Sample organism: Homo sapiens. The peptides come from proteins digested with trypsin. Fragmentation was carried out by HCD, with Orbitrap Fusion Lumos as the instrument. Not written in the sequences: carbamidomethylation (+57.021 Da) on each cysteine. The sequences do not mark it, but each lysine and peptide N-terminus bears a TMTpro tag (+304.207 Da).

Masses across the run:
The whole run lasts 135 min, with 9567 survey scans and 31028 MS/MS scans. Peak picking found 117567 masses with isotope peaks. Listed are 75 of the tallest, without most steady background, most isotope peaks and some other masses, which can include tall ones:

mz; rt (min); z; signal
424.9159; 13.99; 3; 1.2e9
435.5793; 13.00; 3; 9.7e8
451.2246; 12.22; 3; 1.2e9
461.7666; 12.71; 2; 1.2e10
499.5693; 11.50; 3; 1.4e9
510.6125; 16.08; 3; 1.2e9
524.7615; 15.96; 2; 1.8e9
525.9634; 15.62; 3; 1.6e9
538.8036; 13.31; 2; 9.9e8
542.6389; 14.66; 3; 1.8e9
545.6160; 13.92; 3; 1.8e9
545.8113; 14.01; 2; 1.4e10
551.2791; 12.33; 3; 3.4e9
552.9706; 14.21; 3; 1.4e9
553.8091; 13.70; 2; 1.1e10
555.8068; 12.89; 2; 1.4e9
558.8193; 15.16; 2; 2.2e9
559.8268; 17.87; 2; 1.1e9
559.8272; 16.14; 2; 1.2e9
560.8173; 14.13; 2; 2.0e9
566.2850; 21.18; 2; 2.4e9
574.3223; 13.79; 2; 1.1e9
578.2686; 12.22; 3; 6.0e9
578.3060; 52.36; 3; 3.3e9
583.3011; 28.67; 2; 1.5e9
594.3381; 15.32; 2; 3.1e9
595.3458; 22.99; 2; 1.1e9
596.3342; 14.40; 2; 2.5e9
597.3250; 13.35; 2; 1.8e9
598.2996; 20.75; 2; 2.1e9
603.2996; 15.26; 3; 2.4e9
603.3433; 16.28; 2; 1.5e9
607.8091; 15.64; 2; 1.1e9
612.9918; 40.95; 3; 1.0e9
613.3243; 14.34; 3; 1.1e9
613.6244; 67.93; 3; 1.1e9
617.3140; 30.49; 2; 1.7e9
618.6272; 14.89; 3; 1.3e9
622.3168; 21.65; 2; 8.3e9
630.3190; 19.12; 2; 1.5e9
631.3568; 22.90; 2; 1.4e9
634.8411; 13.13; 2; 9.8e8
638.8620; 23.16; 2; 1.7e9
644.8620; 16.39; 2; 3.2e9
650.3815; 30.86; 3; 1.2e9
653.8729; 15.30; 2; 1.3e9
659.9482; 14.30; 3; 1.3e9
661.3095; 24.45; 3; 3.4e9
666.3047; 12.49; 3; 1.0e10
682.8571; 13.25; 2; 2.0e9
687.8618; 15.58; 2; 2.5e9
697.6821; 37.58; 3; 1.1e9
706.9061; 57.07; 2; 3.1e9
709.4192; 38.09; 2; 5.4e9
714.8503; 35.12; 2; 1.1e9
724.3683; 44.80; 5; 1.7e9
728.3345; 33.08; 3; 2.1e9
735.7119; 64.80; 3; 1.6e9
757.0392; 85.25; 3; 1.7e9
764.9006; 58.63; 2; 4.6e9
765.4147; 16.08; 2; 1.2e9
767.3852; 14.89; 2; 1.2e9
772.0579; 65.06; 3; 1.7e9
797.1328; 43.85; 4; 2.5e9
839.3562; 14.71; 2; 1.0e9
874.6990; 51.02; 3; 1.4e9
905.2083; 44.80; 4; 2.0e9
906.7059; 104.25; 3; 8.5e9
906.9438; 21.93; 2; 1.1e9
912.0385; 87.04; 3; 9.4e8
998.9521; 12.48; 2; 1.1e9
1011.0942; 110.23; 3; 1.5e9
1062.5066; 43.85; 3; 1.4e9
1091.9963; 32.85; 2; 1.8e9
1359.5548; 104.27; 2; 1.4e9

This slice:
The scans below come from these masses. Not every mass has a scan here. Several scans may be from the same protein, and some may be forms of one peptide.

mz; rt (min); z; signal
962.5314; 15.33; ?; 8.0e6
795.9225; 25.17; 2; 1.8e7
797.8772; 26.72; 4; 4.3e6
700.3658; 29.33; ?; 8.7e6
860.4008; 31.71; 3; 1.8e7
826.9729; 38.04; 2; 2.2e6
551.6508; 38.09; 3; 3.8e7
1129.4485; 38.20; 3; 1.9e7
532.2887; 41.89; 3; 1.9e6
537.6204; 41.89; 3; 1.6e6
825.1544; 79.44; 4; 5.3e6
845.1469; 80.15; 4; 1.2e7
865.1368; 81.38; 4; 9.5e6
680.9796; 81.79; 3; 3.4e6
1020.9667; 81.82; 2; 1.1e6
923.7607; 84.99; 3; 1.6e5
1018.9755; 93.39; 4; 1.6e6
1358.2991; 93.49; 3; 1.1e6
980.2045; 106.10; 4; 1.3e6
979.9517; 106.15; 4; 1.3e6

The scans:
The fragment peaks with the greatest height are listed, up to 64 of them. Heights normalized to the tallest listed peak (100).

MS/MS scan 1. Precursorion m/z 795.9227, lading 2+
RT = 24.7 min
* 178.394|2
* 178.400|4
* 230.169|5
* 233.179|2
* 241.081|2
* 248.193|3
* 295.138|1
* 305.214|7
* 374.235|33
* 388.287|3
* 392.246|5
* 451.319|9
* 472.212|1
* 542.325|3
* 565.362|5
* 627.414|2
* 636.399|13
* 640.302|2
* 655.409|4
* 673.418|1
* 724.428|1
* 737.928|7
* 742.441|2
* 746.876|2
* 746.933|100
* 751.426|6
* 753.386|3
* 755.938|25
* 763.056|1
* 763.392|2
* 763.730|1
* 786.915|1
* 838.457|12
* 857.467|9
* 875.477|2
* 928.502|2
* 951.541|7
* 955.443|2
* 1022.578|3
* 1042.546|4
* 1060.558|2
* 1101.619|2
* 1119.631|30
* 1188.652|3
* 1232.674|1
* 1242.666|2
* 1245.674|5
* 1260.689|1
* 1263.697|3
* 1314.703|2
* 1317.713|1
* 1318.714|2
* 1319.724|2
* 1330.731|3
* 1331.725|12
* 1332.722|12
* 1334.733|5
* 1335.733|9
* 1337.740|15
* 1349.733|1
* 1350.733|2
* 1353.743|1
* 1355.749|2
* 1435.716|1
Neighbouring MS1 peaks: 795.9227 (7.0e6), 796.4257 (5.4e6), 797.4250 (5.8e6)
Fragment ions: tag ion = 305.214, y1 = 451.319, b1 = 472.212, b3-H3PO4 = 542.325, y2 = 565.362, y3 = 636.399, b3 = 640.302, b4-H3PO4 = 655.409, b5-H3PO4 = 742.441, precursor-H3PO4^2 = 746.933, y4 = 751.426, b4 = 753.386, precursor-H2O^2 = 786.915, y5 = 838.457, b6-H3PO4 = 857.467, b7-H3PO4 = 928.502, y6 = 951.541, b6 = 955.443, y7 = 1022.578, b8-H3PO4 = 1042.546, y8-H2O = 1101.619, y8 = 1119.631
Rank 1: S[Phospho]PALSDANK
Assignment confidence: 99%
From: DNA mismatch repair protein Msh6 (MSH6, P52701)

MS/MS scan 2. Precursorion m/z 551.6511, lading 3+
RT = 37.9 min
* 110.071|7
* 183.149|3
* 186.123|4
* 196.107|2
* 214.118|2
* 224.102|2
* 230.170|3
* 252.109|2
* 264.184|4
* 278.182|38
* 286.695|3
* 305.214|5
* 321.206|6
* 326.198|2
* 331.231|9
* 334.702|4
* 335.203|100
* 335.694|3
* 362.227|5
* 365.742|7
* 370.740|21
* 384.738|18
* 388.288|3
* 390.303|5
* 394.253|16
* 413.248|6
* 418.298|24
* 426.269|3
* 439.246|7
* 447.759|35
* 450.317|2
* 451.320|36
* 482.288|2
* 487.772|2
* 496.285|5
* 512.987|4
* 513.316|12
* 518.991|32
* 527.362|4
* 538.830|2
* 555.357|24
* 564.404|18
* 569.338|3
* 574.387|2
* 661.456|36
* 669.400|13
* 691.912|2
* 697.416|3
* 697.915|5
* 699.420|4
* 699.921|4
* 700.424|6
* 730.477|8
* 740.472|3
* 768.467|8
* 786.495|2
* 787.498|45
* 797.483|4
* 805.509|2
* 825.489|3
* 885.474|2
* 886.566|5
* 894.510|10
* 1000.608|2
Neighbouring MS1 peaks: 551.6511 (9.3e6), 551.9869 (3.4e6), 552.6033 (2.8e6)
Fragment ions: H immonium = 110.071, int(NV-CO) = 186.123, int(NV) = 214.118, int(HN) = 252.109, b2^2 = 278.182, tag ion = 305.214, b3-H2O^2 = 326.198, y3^2 = 331.231, b3^2 = 335.203, y4-H3PO4^2 = 365.742, b4^2 = 384.738, a1 = 390.303, y5-H3PO4^2 = 394.253, b5^2 = 413.248, b1 = 418.298, b6-H3PO4^2 = 447.759, y1 = 451.320, b7-H3PO4^2 = 496.285, precursor-H3PO4^3 = 518.991, a2 = 527.362, b2 = 555.357, y2 = 564.404, y8-H3PO4^2 = 569.338, y3 = 661.456, b3 = 669.400, y4-H3PO4 = 730.477, a4 = 740.472, b4 = 768.467, y5-H3PO4 = 787.498, b5 = 825.489, y5 = 885.474, y6-H3PO4 = 886.566, b6-H3PO4 = 894.510, y7-H3PO4 = 1000.608
Rank 1: IHNVGS[Phospho]PLK
Assignment confidence: 99%
From: DNA mismatch repair protein Msh6 (MSH6, P52701)

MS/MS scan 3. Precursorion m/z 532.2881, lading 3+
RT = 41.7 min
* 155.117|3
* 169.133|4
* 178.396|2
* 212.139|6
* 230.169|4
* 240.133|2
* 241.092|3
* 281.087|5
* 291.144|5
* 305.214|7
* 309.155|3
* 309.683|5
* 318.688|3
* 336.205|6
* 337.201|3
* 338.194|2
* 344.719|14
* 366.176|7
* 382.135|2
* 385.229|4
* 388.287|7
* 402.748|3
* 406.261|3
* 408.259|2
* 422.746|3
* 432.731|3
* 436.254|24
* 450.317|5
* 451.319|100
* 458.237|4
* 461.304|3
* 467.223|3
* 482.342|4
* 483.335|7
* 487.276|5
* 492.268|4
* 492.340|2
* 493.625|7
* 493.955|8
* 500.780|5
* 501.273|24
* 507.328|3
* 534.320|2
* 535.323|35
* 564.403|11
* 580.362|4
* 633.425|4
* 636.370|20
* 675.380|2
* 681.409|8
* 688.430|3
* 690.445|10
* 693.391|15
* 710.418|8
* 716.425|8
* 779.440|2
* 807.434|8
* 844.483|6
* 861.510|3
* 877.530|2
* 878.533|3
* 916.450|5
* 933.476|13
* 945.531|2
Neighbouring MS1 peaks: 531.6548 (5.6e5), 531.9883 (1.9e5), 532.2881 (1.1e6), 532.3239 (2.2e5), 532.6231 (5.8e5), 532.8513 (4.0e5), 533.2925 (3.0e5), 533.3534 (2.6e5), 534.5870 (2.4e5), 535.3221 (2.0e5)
Fragment ions: int(S[Phospho]L) = 281.087, tag ion = 305.214, y5-H3PO4^2 = 402.748, a1 = 408.259, b1 = 436.254, y1 = 451.319, a2 = 507.328, b2 = 535.323, y2 = 564.403, y3-H3PO4 = 633.425, b3 = 636.370, b4-H2O = 675.380, y4-H3PO4 = 690.445, b4 = 693.391, a5 = 779.440, b5 = 807.434, y6-H3PO4 = 861.510, b7-H3PO4 = 933.476
Rank 1: MVTGNGS[Phospho]LK
Assignment confidence: 99%
From: DNA mismatch repair protein Msh6 (MSH6, P52701)

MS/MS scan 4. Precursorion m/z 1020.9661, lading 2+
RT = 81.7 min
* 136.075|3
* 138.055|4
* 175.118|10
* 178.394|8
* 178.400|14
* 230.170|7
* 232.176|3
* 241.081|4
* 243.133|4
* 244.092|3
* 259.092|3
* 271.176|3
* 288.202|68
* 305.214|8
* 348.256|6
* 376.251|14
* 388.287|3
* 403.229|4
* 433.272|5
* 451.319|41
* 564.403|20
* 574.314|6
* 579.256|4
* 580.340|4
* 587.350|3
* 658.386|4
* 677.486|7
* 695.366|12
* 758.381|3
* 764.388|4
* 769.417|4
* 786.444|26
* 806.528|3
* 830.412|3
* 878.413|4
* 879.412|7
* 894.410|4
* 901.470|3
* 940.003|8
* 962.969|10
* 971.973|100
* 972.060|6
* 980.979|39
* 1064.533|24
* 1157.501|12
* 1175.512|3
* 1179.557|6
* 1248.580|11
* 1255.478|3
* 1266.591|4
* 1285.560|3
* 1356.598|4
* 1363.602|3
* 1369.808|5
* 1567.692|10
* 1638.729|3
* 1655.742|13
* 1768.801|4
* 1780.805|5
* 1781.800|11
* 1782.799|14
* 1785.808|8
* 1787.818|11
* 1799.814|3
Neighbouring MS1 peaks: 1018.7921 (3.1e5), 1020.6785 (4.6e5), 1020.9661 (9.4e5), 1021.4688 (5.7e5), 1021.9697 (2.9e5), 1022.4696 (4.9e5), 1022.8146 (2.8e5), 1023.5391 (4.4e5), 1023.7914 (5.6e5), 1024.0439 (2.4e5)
Fragment ions: Y immonium = 136.075, y1 = 175.118, int(DQ) = 244.092, y2-NH3 = 271.176, y2 = 288.202, tag ion = 305.214, a1 = 348.256, b1 = 376.251, y3 = 403.229, b2 = 433.272, b3 = 580.340, y5 = 587.350, y6 = 658.386, b4 = 695.366, b5-H3PO4 = 764.388, y7-NH3 = 769.417, y7 = 786.444, b6-H3PO4 = 879.412, y8 = 901.470, precursor-H3PO4^2 = 971.973, y9 = 1064.533, b8-H3PO4 = 1157.501, y10 = 1179.557, y11-H3PO4 = 1248.580, b8 = 1255.478, b9-H3PO4 = 1285.560, b10-H3PO4 = 1356.598, y12-H3PO4 = 1363.602, b13-H3PO4 = 1655.742
Rank 1: AGFDS[Phospho]DYDQALADIR
Assignment confidence: 99%
From: DNA mismatch repair protein Msh6 (MSH6, P52701)

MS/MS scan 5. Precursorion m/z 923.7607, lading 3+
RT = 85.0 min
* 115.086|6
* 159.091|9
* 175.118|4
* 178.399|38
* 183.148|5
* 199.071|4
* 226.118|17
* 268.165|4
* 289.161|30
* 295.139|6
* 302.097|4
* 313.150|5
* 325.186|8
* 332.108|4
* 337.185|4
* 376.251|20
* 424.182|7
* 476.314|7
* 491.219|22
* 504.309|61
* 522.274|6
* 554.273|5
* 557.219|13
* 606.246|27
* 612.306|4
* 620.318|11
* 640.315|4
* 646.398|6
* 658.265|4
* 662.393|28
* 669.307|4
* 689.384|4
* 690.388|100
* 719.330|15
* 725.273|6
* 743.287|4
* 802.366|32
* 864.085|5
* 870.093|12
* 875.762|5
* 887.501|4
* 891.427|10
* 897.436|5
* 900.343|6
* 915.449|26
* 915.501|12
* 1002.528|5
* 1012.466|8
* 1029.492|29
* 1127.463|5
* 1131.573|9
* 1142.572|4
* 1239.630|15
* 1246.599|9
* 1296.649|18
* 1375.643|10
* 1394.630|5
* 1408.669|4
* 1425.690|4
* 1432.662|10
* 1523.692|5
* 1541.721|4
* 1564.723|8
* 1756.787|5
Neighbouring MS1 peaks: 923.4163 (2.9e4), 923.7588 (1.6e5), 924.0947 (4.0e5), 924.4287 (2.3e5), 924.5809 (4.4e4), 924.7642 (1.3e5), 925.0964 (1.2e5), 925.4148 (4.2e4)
Fragment ions: W immonium = 159.091, y1 = 175.118, int(PQ) = 226.118, int(GPL) = 268.165, y3 = 289.161, int(PQS-H2O) = 295.139, int(DEG) = 302.097, int(PQS) = 313.150, int(PLN) = 325.186, int(SED) = 332.108, b1 = 376.251, a2 = 476.314, y5 = 491.219, b2 = 504.309, int(PQSED) = 557.219, y6 = 606.246, y12-H3PO4^2 = 620.318, a3 = 662.393, y12^2 = 669.307, b3 = 690.388, y7 = 719.330, y8-H3PO4 = 802.366, a5 = 887.501, y8 = 900.343, y9-H3PO4 = 915.449, b5 = 915.501, b6 = 1002.528, y10-H3PO4 = 1029.492, y10 = 1127.463, b7 = 1131.573, y11-H3PO4 = 1142.572, y12-H3PO4 = 1239.630, b8 = 1246.599, y13-H3PO4 = 1296.649, b9 = 1375.643, y13 = 1394.630, y14-H3PO4 = 1425.690, b10 = 1432.662, y17-H3PO4 = 1756.787
Rank 1: AQWPQSEDEGPLNLT[Phospho]LDSDGGR
Assignment confidence: 99%
From: a variant or close relative of Protein Wiz (WIZ, O95785)

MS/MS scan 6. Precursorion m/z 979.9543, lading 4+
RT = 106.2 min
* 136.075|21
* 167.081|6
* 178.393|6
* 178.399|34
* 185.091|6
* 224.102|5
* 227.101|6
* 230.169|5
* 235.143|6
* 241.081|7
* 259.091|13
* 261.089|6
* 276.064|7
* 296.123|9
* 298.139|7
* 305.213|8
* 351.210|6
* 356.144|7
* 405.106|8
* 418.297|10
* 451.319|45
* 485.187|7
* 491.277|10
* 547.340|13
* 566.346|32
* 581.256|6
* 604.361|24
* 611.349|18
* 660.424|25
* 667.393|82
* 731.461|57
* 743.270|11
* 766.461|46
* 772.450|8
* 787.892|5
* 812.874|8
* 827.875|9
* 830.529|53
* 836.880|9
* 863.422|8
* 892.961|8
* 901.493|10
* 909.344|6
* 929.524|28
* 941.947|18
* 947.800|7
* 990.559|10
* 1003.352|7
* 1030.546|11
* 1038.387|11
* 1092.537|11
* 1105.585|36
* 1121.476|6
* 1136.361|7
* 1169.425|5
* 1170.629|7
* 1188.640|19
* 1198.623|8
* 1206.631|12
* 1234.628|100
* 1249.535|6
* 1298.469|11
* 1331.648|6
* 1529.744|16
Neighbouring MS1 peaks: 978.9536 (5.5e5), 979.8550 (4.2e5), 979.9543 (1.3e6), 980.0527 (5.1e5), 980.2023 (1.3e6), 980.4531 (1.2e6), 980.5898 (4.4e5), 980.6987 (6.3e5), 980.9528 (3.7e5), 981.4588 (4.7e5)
Fragment ions: Y immonium = 136.075, int(EP) = 227.101, int(EE-H2O) = 241.081, int(EE) = 259.091, int(EM) = 261.089, int(CD) = 276.064, tag ion = 305.213, int(EPE) = 356.144, int(CDE) = 405.106, b1 = 418.297, y1 = 451.319, int(EPEE) = 485.187, b2 = 547.340, y2 = 566.346, b3 = 660.424, y3 = 667.393, b4 = 731.461, int(PEEEEE) = 743.270, y4 = 766.461, b5 = 830.529, y5 = 929.524, b6 = 990.559, b7 = 1105.585, y8-H2O = 1170.629, y8 = 1188.640, a8 = 1206.631, b8 = 1234.628, b11-H3PO4 = 1529.744
Rank 1: LELAVCDEPS[Phospho]EPEEEEEMEVGTTYVTDK
Assignment confidence: 98%
From: DNA mismatch repair protein Msh6 (MSH6, P52701)

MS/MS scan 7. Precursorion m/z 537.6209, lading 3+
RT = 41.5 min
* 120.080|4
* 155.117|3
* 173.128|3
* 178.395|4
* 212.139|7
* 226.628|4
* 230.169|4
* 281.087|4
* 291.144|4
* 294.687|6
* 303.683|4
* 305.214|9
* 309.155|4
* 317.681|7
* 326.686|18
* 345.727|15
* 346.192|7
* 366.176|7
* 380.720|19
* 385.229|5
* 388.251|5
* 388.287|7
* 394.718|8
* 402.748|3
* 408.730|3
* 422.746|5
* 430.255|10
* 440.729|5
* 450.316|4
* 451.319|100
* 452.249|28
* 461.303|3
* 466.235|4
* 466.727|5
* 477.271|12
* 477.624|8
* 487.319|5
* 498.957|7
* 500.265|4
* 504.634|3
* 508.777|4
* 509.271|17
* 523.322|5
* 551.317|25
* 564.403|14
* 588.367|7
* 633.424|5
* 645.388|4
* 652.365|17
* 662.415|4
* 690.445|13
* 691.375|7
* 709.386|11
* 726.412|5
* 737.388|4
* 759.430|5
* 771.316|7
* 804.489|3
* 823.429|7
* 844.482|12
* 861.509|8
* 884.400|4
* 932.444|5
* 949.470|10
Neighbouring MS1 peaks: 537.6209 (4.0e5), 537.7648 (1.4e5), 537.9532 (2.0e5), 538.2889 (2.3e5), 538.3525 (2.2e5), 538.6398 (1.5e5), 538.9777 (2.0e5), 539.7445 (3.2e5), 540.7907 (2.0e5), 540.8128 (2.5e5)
Against scan 3, this peptide measures about 16.00 Da heavier. Shared peaks include scan 3's y1 and y2. Shifted by that mass: scan 3's b1 to 452.249, b2 to 551.317, b3 to 652.365, b4 to 709.386, b5 to 823.429.
Fragment ions: int(S[Phospho]L) = 281.087, tag ion = 305.214, y4-H3PO4^2 = 345.727, y4^2 = 394.718, y5-H3PO4^2 = 402.748, y1 = 451.319, b1 = 452.249, b2-CH4SO = 487.319, a2 = 523.322, b2 = 551.317, y2 = 564.403, b3-CH4SO = 588.367, y3-H3PO4 = 633.424, b4-CH4SO = 645.388, b3 = 652.365, y4-H3PO4 = 690.445, b4-H2O = 691.375, b4 = 709.386, b5-CH4SO = 759.430, y5-H3PO4 = 804.489, b5 = 823.429, y6-H3PO4 = 861.509, b7-H3PO4 = 949.470
Rank 1: M[Oxidation]VTGNGS[Phospho]LK
Assignment confidence: 99%
From: DNA mismatch repair protein Msh6 (MSH6, P52701)

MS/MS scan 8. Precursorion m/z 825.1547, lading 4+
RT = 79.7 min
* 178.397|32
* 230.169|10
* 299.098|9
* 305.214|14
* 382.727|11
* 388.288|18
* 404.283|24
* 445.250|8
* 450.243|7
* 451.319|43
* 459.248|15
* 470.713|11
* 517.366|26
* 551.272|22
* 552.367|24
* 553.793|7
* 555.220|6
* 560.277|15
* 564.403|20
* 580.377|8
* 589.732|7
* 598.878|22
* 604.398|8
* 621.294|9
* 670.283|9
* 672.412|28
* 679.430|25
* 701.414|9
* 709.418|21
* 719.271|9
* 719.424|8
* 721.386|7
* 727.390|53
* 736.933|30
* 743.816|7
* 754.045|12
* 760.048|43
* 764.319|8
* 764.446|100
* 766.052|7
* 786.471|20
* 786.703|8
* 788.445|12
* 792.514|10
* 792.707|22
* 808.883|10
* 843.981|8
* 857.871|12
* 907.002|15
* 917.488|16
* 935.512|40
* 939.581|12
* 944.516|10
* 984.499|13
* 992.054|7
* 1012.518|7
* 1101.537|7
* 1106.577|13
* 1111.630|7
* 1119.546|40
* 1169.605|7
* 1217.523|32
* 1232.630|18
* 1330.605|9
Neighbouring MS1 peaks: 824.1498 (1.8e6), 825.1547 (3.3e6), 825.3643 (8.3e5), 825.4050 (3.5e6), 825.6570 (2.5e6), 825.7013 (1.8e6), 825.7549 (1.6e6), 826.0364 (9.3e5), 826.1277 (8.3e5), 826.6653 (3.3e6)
Fragment ions: tag ion = 305.214, y4^2 = 382.727, b1 = 404.283, y1 = 451.319, b2 = 517.366, y2 = 552.367, int(FK) = 580.377, y5^2 = 598.878, b3 = 604.398, y6^2 = 672.412, b4-H2O = 701.414, int(EFK) = 709.418, b4 = 719.424, y7^2 = 736.933, y4 = 764.446, y8^2 = 786.471, b5-H3PO4 = 788.445, y9^2 = 843.981, y11-H3PO4^2 = 907.002, b6-H3PO4 = 917.488, y12-H3PO4^2 = 935.512, y12^2 = 984.499, y13-H3PO4^2 = 992.054, b8-H3PO4 = 1119.546, b8 = 1217.523, b9-H3PO4 = 1232.630, b9 = 1330.605
Rank 1: VISDS[Phospho]ESDIGGS[Phospho]DVEFKPDTK
Assignment confidence: 98%
From: DNA mismatch repair protein Msh6 (MSH6, P52701)

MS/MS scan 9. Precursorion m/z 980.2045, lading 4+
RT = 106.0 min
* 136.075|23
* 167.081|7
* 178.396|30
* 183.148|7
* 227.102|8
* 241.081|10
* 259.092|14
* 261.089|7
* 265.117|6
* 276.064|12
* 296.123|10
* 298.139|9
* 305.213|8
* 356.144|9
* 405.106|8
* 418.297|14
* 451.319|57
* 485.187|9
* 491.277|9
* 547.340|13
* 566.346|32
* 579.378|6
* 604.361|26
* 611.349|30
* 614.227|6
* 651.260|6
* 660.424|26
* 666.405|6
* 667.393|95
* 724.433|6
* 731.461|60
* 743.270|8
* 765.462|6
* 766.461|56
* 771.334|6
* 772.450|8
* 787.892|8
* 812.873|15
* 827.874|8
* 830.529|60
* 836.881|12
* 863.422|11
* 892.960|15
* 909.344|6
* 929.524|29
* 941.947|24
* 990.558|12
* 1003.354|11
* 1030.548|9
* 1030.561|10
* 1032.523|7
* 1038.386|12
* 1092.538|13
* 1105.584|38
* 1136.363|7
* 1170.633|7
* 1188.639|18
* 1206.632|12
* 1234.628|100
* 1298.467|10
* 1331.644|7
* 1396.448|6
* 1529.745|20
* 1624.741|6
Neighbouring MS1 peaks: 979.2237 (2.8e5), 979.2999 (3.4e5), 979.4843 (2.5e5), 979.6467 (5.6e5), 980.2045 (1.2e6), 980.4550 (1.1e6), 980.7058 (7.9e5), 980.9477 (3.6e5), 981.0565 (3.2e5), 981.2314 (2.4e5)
Fragment ions: Y immonium = 136.075, int(EP) = 227.102, int(EE-H2O) = 241.081, int(EE) = 259.092, int(EM) = 261.089, int(TY) = 265.117, int(CD) = 276.064, tag ion = 305.213, int(EPE) = 356.144, int(CDE) = 405.106, b1 = 418.297, y1 = 451.319, int(EPEE) = 485.187, b2 = 547.340, y2 = 566.346, int(PEEEE) = 614.227, b3 = 660.424, y3 = 667.393, b4 = 731.461, int(PEEEEE) = 743.270, y4 = 766.461, b5 = 830.529, y5 = 929.524, b6 = 990.558, b7 = 1105.584, y8-H2O = 1170.633, y8 = 1188.639, a8 = 1206.632, b8 = 1234.628, b11-H3PO4 = 1529.745
Rank 1: LELAVCDEPS[Phospho]EPEEEEEMEVGTTYVTDK with an M+1 precursor
Assignment confidence: 98%
From: DNA mismatch repair protein Msh6 (MSH6, P52701)

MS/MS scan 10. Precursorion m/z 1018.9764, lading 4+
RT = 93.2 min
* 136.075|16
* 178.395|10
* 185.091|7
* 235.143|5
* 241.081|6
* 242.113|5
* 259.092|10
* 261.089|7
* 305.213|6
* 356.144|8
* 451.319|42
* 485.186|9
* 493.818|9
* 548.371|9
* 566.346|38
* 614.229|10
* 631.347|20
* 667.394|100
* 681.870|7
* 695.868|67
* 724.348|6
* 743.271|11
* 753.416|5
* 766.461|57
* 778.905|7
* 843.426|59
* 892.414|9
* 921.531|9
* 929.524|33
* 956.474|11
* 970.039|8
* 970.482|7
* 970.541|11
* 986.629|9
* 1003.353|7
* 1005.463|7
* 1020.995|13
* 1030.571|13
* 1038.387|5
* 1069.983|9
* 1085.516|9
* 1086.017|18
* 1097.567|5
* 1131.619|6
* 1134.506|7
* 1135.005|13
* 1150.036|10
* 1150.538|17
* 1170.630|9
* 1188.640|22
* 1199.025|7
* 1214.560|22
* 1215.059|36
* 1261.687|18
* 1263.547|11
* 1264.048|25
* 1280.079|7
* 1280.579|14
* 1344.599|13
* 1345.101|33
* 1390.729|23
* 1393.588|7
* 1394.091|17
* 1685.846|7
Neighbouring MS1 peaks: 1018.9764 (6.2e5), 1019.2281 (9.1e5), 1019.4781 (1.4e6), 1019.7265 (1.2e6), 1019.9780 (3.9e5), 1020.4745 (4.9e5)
Against scan 6, the neutral mass is about 156.09 Da heavier. Recurring here: scan 6's y1, y2, y3, y4, y5 and y8. Shifted by that mass: scan 6's b5 to 986.629 (b6 here), b7 to 1261.687 (b8 here), b8 to 1390.729 (b9 here).
Fragment ions: Y immonium = 136.075, int(EE-H2O) = 241.081, int(EE) = 259.092, int(EM) = 261.089, tag ion = 305.213, int(EPE) = 356.144, y1 = 451.319, int(EPEE) = 485.186, b6^2 = 493.818, y2 = 566.346, int(PEEEE) = 614.229, b8^2 = 631.347, y3 = 667.394, b9^2 = 695.868, int(PEEEEE) = 743.271, y4 = 766.461, b11-H3PO4^2 = 778.905, b12-H3PO4^2 = 843.426, b12^2 = 892.414, y5 = 929.524, b14-H3PO4^2 = 956.474, b6 = 986.629, b14^2 = 1005.463, b15-H3PO4^2 = 1020.995, y6 = 1030.571, b15^2 = 1069.983, b16-H3PO4^2 = 1085.516, b16-H3PO4^2 M+1 = 1086.017, y7 = 1131.619, b16^2 = 1134.506, b16^2 M+1 = 1135.005, b17-H3PO4^2 = 1150.036, b17-H3PO4^2 M+1 = 1150.538, y8-H2O = 1170.630, y8 = 1188.640, b17^2 = 1199.025, b18-H3PO4^2 = 1214.560, b18-H3PO4^2 M+1 = 1215.059, b8 = 1261.687, b18^2 = 1263.547, b18^2 M+1 = 1264.048, b19-H3PO4^2 = 1280.079, b19-H3PO4^2 M+1 = 1280.579, b20-H3PO4^2 = 1344.599, b20-H3PO4^2 M+1 = 1345.101, b9 = 1390.729, b20^2 = 1393.588, b20^2 M+1 = 1394.091, b12-H3PO4 = 1685.846
Rank 1: RLELAVCDEPS[Phospho]EPEEEEEMEVGTTYVTDK
Assignment confidence: 99%
From: DNA mismatch repair protein Msh6 (MSH6, P52701)

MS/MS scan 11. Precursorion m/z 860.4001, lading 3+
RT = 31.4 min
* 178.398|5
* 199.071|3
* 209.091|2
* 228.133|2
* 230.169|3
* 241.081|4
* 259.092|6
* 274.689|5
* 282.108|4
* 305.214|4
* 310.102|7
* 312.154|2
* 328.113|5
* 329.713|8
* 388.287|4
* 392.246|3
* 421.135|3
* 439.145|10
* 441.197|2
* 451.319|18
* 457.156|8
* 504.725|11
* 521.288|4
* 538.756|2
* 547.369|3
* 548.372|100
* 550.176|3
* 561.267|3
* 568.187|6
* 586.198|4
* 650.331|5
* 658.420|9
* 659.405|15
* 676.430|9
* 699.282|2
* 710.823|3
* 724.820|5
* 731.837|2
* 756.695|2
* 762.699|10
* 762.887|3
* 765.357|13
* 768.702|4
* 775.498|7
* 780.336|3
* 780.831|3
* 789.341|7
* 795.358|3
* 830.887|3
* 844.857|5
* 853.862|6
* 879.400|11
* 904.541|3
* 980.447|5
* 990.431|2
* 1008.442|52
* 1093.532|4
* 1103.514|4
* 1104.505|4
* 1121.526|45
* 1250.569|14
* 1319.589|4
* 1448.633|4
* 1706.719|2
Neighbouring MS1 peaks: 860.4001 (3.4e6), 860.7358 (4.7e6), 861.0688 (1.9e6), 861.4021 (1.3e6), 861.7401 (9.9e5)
Fragment ions: int(VQ) = 228.133, int(EE-H2O) = 241.081, int(EE) = 259.092, y2^2 = 274.689, tag ion = 305.214, b1 = 392.246, y1 = 451.319, b2 = 521.288, y2 = 548.372, b3 = 650.331, y3-H2O = 658.420, y3-NH3 = 659.405, y3 = 676.430, b4 = 765.357, y4 = 775.498, b5 = 879.400, y5 = 904.541, a6 = 980.447, b6-H2O = 990.431, b6 = 1008.442, a7 = 1093.532, b7-H2O = 1103.514, b7-NH3 = 1104.505, b7 = 1121.526, b8 = 1250.569, b9-H3PO4 = 1319.589, b10-H3PO4 = 1448.633, b12-H3PO4 = 1706.719
Rank 1: SEEDNEIES[Phospho]EEEVQPK
Assignment confidence: 99%
From: DNA mismatch repair protein Msh6 (MSH6, P52701)

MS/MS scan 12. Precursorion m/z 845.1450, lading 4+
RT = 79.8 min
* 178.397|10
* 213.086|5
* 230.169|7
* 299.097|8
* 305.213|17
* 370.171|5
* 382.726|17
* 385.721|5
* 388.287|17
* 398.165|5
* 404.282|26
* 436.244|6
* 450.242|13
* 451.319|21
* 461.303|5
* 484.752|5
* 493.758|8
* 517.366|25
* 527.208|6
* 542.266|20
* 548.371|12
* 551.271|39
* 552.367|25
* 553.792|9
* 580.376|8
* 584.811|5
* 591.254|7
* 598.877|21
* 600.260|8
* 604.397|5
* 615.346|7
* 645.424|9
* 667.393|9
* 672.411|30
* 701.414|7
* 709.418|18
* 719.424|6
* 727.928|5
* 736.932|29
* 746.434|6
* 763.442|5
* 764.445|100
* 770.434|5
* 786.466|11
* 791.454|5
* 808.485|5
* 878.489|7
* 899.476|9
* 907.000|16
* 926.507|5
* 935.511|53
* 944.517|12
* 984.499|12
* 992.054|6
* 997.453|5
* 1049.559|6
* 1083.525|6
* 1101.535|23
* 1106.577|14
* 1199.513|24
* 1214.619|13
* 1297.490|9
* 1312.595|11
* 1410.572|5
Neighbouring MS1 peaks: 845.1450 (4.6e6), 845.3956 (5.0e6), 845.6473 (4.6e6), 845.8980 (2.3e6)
Relative to scan 8, this peptide measures about 79.96 Da heavier. Recurring here: that scan's y2, y4, y4^2, y5^2, y6^2, y7^2, y8^2 and y12^2. Moved by the same mass: that scan's b8 to 1297.490, b9 to 1410.572.
Fragment ions: int(PD) = 213.086, tag ion = 305.213, y4^2 = 382.726, b1 = 404.282, y1 = 451.319, b2 = 517.366, y2 = 552.367, int(FK) = 580.376, y5^2 = 598.877, b3 = 604.397, y3 = 667.393, y6^2 = 672.411, b4-H2O = 701.414, int(EFK) = 709.418, b4 = 719.424, y7-H2O^2 = 727.928, y7^2 = 736.932, y4-H2O = 746.434, y4 = 764.445, y8^2 = 786.466, int(VEFK) = 808.485, y10-H3PO4^2 = 878.489, y11-H3PO4^2 = 907.000, y12-H3PO4^2 = 935.511, y12^2 = 984.499, y13-H3PO4^2 = 992.054, b6-H2O = 997.453, y14-H3PO4^2 = 1049.559, b8-H3PO4 = 1199.513, b8 = 1297.490, b9-H3PO4 = 1312.595, b9 = 1410.572
Rank 1: VISDS[Phospho]ES[Phospho]DIGGS[Phospho]DVEFKPDTK
Assignment confidence: 90%
From: DNA mismatch repair protein Msh6 (MSH6, P52701)

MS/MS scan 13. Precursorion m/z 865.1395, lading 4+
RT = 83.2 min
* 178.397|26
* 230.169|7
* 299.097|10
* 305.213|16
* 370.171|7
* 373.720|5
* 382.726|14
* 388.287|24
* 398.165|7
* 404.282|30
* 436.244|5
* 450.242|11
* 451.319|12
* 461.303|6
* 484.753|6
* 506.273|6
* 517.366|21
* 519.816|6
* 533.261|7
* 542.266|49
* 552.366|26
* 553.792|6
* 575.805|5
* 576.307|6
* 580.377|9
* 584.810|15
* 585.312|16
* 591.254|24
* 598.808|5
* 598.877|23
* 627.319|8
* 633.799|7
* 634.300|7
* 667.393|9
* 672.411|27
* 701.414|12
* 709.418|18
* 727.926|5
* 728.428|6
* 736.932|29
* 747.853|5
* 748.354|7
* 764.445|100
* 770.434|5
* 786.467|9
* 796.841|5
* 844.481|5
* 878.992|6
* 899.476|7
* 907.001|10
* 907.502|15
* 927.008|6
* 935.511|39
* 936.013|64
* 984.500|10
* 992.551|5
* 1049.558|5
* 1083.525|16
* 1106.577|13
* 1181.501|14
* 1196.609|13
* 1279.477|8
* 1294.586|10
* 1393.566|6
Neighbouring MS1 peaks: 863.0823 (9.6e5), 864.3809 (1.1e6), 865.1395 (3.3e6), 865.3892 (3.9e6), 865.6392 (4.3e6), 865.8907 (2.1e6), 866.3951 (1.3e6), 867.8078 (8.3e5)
Compared with scan 12, this peptide measures about 79.98 Da heavier. Recurring here: that scan's y3, y4, y4^2, y5^2, y6^2, y7^2, y8^2 and y12^2.
Fragment ions: tag ion = 305.213, y4-H2O^2 = 373.720, y4^2 = 382.726, b1 = 404.282, y1 = 451.319, b2 = 517.366, y2 = 552.366, int(FK) = 580.377, y5^2 = 598.877, y3 = 667.393, y6^2 = 672.411, b4-H3PO4 = 701.414, int(EFK) = 709.418, y7-H2O^2 = 727.926, y7-H2O^2 M+1 = 728.428, y7^2 = 736.932, y4 = 764.445, y8^2 = 786.467, y11-H3PO4^2 = 907.001, y11-H3PO4^2 M+1 = 907.502, y12-H3PO4^2 = 935.511, y12-H3PO4^2 M+1 = 936.013, y12^2 = 984.500, y14-H3PO4^2 = 1049.558, b8-H3PO4 = 1279.477
Rank 1: VIS[Phospho]DS[Phospho]ES[Phospho]DIGGS[Phospho]DVEFKPDTK
Assignment confidence: 95%
From: DNA mismatch repair protein Msh6 (MSH6, P52701)

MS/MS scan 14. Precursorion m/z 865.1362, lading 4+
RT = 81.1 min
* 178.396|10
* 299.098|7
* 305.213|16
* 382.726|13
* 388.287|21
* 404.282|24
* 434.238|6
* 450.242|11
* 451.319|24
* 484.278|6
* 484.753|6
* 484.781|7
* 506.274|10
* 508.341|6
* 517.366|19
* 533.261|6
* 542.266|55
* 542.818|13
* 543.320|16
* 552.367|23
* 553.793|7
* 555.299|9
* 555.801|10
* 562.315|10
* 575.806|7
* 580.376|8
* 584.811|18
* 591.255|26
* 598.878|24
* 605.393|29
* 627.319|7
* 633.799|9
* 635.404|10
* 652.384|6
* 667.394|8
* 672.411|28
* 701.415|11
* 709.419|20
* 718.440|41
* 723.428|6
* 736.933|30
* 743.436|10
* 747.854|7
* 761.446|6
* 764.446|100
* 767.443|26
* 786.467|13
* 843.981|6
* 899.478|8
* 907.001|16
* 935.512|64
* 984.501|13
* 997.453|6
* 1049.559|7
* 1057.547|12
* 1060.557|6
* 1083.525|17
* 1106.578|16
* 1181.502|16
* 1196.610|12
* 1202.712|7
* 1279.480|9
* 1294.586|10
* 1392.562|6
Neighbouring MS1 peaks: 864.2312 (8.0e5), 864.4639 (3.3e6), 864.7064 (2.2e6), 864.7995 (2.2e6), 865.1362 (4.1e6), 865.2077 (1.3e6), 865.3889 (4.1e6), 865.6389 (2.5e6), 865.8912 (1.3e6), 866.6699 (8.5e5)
Same precursor as scan 13, but 2 min earlier. The peaks in common include scan 13's y3, y4, y4^2, y5^2, y6^2, y7^2, y8^2 and y12^2.
Fragment ions: tag ion = 305.213, y4^2 = 382.726, b1 = 404.282, y1 = 451.319, b2 = 517.366, y2 = 552.367, int(FK) = 580.376, y5^2 = 598.878, y3 = 667.394, y6^2 = 672.411, b4-H3PO4 = 701.415, int(EFK) = 709.419, y7^2 = 736.933, y4 = 764.446, y8^2 = 786.467, y9^2 = 843.981, y11-H3PO4^2 = 907.001, y12-H3PO4^2 = 935.512, y12^2 = 984.501, b6-H3PO4 = 997.453, y14-H3PO4^2 = 1049.559, b8-H3PO4 = 1279.480, b9-H3PO4 = 1392.562
Rank 1: VIS[Phospho]DS[Phospho]ES[Phospho]DIGGS[Phospho]DVEFKPDTK
Assignment confidence: 95%
From: DNA mismatch repair protein Msh6 (MSH6, P52701)

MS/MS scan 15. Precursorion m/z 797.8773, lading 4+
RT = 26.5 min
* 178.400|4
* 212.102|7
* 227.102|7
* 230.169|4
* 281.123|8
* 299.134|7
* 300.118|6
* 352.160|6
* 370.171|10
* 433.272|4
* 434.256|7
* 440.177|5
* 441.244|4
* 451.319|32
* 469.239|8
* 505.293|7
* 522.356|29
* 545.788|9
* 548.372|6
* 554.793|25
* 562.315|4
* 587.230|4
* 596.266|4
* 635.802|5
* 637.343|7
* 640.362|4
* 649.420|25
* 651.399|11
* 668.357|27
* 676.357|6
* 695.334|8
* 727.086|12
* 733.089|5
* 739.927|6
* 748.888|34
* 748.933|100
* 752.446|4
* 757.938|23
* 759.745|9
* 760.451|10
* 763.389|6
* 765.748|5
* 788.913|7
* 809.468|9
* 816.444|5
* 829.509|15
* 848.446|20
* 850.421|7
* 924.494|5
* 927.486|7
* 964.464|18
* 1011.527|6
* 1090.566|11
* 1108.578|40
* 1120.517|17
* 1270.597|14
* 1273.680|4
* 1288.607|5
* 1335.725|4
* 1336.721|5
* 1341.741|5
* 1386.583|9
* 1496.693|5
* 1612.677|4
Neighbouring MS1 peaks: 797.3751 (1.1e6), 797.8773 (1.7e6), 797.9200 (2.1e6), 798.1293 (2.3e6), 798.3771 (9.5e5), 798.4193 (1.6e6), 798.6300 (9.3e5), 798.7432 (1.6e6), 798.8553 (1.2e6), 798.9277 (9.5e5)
Fragment ions: int(PNS-H2O) = 281.123, int(PNS) = 299.134, int(PSD) = 300.118, int(PNSA) = 370.171, b1 = 433.272, y1 = 451.319, int(PNSAV) = 469.239, y2 = 522.356, y8-H2O^2 = 545.788, y8^2 = 554.793, b2 = 562.315, int(PSDGTE) = 587.230, int(PEPNSA) = 596.266, y3 = 651.399, b3 = 676.357, y4 = 752.446, b4 = 763.389, y13^2 = 788.913, y5 = 809.468, b5 = 850.421, y6 = 924.494, b6 = 964.464, y7 = 1011.527, y8-H2O = 1090.566, y8 = 1108.578, b8-H3PO4 = 1120.517, b10-H3PO4 = 1288.607, b10 = 1386.583, b12 = 1612.677
Rank 1: QENSSNSS[Phospho]PAPEPNSAVPSDGTEAK
Assignment confidence: 70%
Alternative assignments: QENSSNS[Phospho]SPAPEPNSAVPSDGTEAK [25%]
From: B-cell CLL/lymphoma 7 protein family member A (BCL7A, Q4VC05)

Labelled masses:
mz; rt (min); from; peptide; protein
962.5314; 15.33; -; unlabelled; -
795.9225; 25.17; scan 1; S[Phospho]PALSDANK; MSH6
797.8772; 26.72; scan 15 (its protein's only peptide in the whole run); QENSSNSS[Phospho]PAPEPNSAVPSDGTEAK (site uncertain); BCL7A (rests on one peptide)
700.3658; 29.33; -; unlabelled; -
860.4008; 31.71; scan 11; SEEDNEIES[Phospho]EEEVQPK; MSH6
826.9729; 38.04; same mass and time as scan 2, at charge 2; IHNVGS[Phospho]PLK; MSH6
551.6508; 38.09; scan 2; IHNVGS[Phospho]PLK; MSH6
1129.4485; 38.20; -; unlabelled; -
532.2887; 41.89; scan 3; MVTGNGS[Phospho]LK; MSH6
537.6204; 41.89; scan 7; M[Oxidation]VTGNGS[Phospho]LK; MSH6
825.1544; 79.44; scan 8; VISDS[Phospho]ESDIGGS[Phospho]DVEFKPDTK; MSH6
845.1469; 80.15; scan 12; VISDS[Phospho]ES[Phospho]DIGGS[Phospho]DVEFKPDTK; MSH6
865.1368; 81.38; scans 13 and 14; VIS[Phospho]DS[Phospho]ES[Phospho]DIGGS[Phospho]DVEFKPDTK; MSH6
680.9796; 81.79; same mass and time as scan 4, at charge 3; AGFDS[Phospho]DYDQALADIR; MSH6
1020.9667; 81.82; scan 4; AGFDS[Phospho]DYDQALADIR; MSH6
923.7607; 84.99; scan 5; AQWPQSEDEGPLNLT[Phospho]LDSDGGR; a variant or close relative of WIZ
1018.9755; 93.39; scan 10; RLELAVCDEPS[Phospho]EPEEEEEMEVGTTYVTDK; MSH6
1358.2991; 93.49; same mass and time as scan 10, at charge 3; RLELAVCDEPS[Phospho]EPEEEEEMEVGTTYVTDK; MSH6
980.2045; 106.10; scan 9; LELAVCDEPS[Phospho]EPEEEEEMEVGTTYVTDK with an M+1 precursor; MSH6
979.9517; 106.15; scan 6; LELAVCDEPS[Phospho]EPEEEEEMEVGTTYVTDK; MSH6

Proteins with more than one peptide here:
- Scans 1, 2, 3, 4, 6, 7, 8, 9, 10, 11, 12, 13 and 14: 8 peptides of DNA mismatch repair protein Msh6 (MSH6, P52701). These scans cover residues 14-22, 190-234, 250-270, 303-311, 825-833 and 931-945 of its 1360 residues.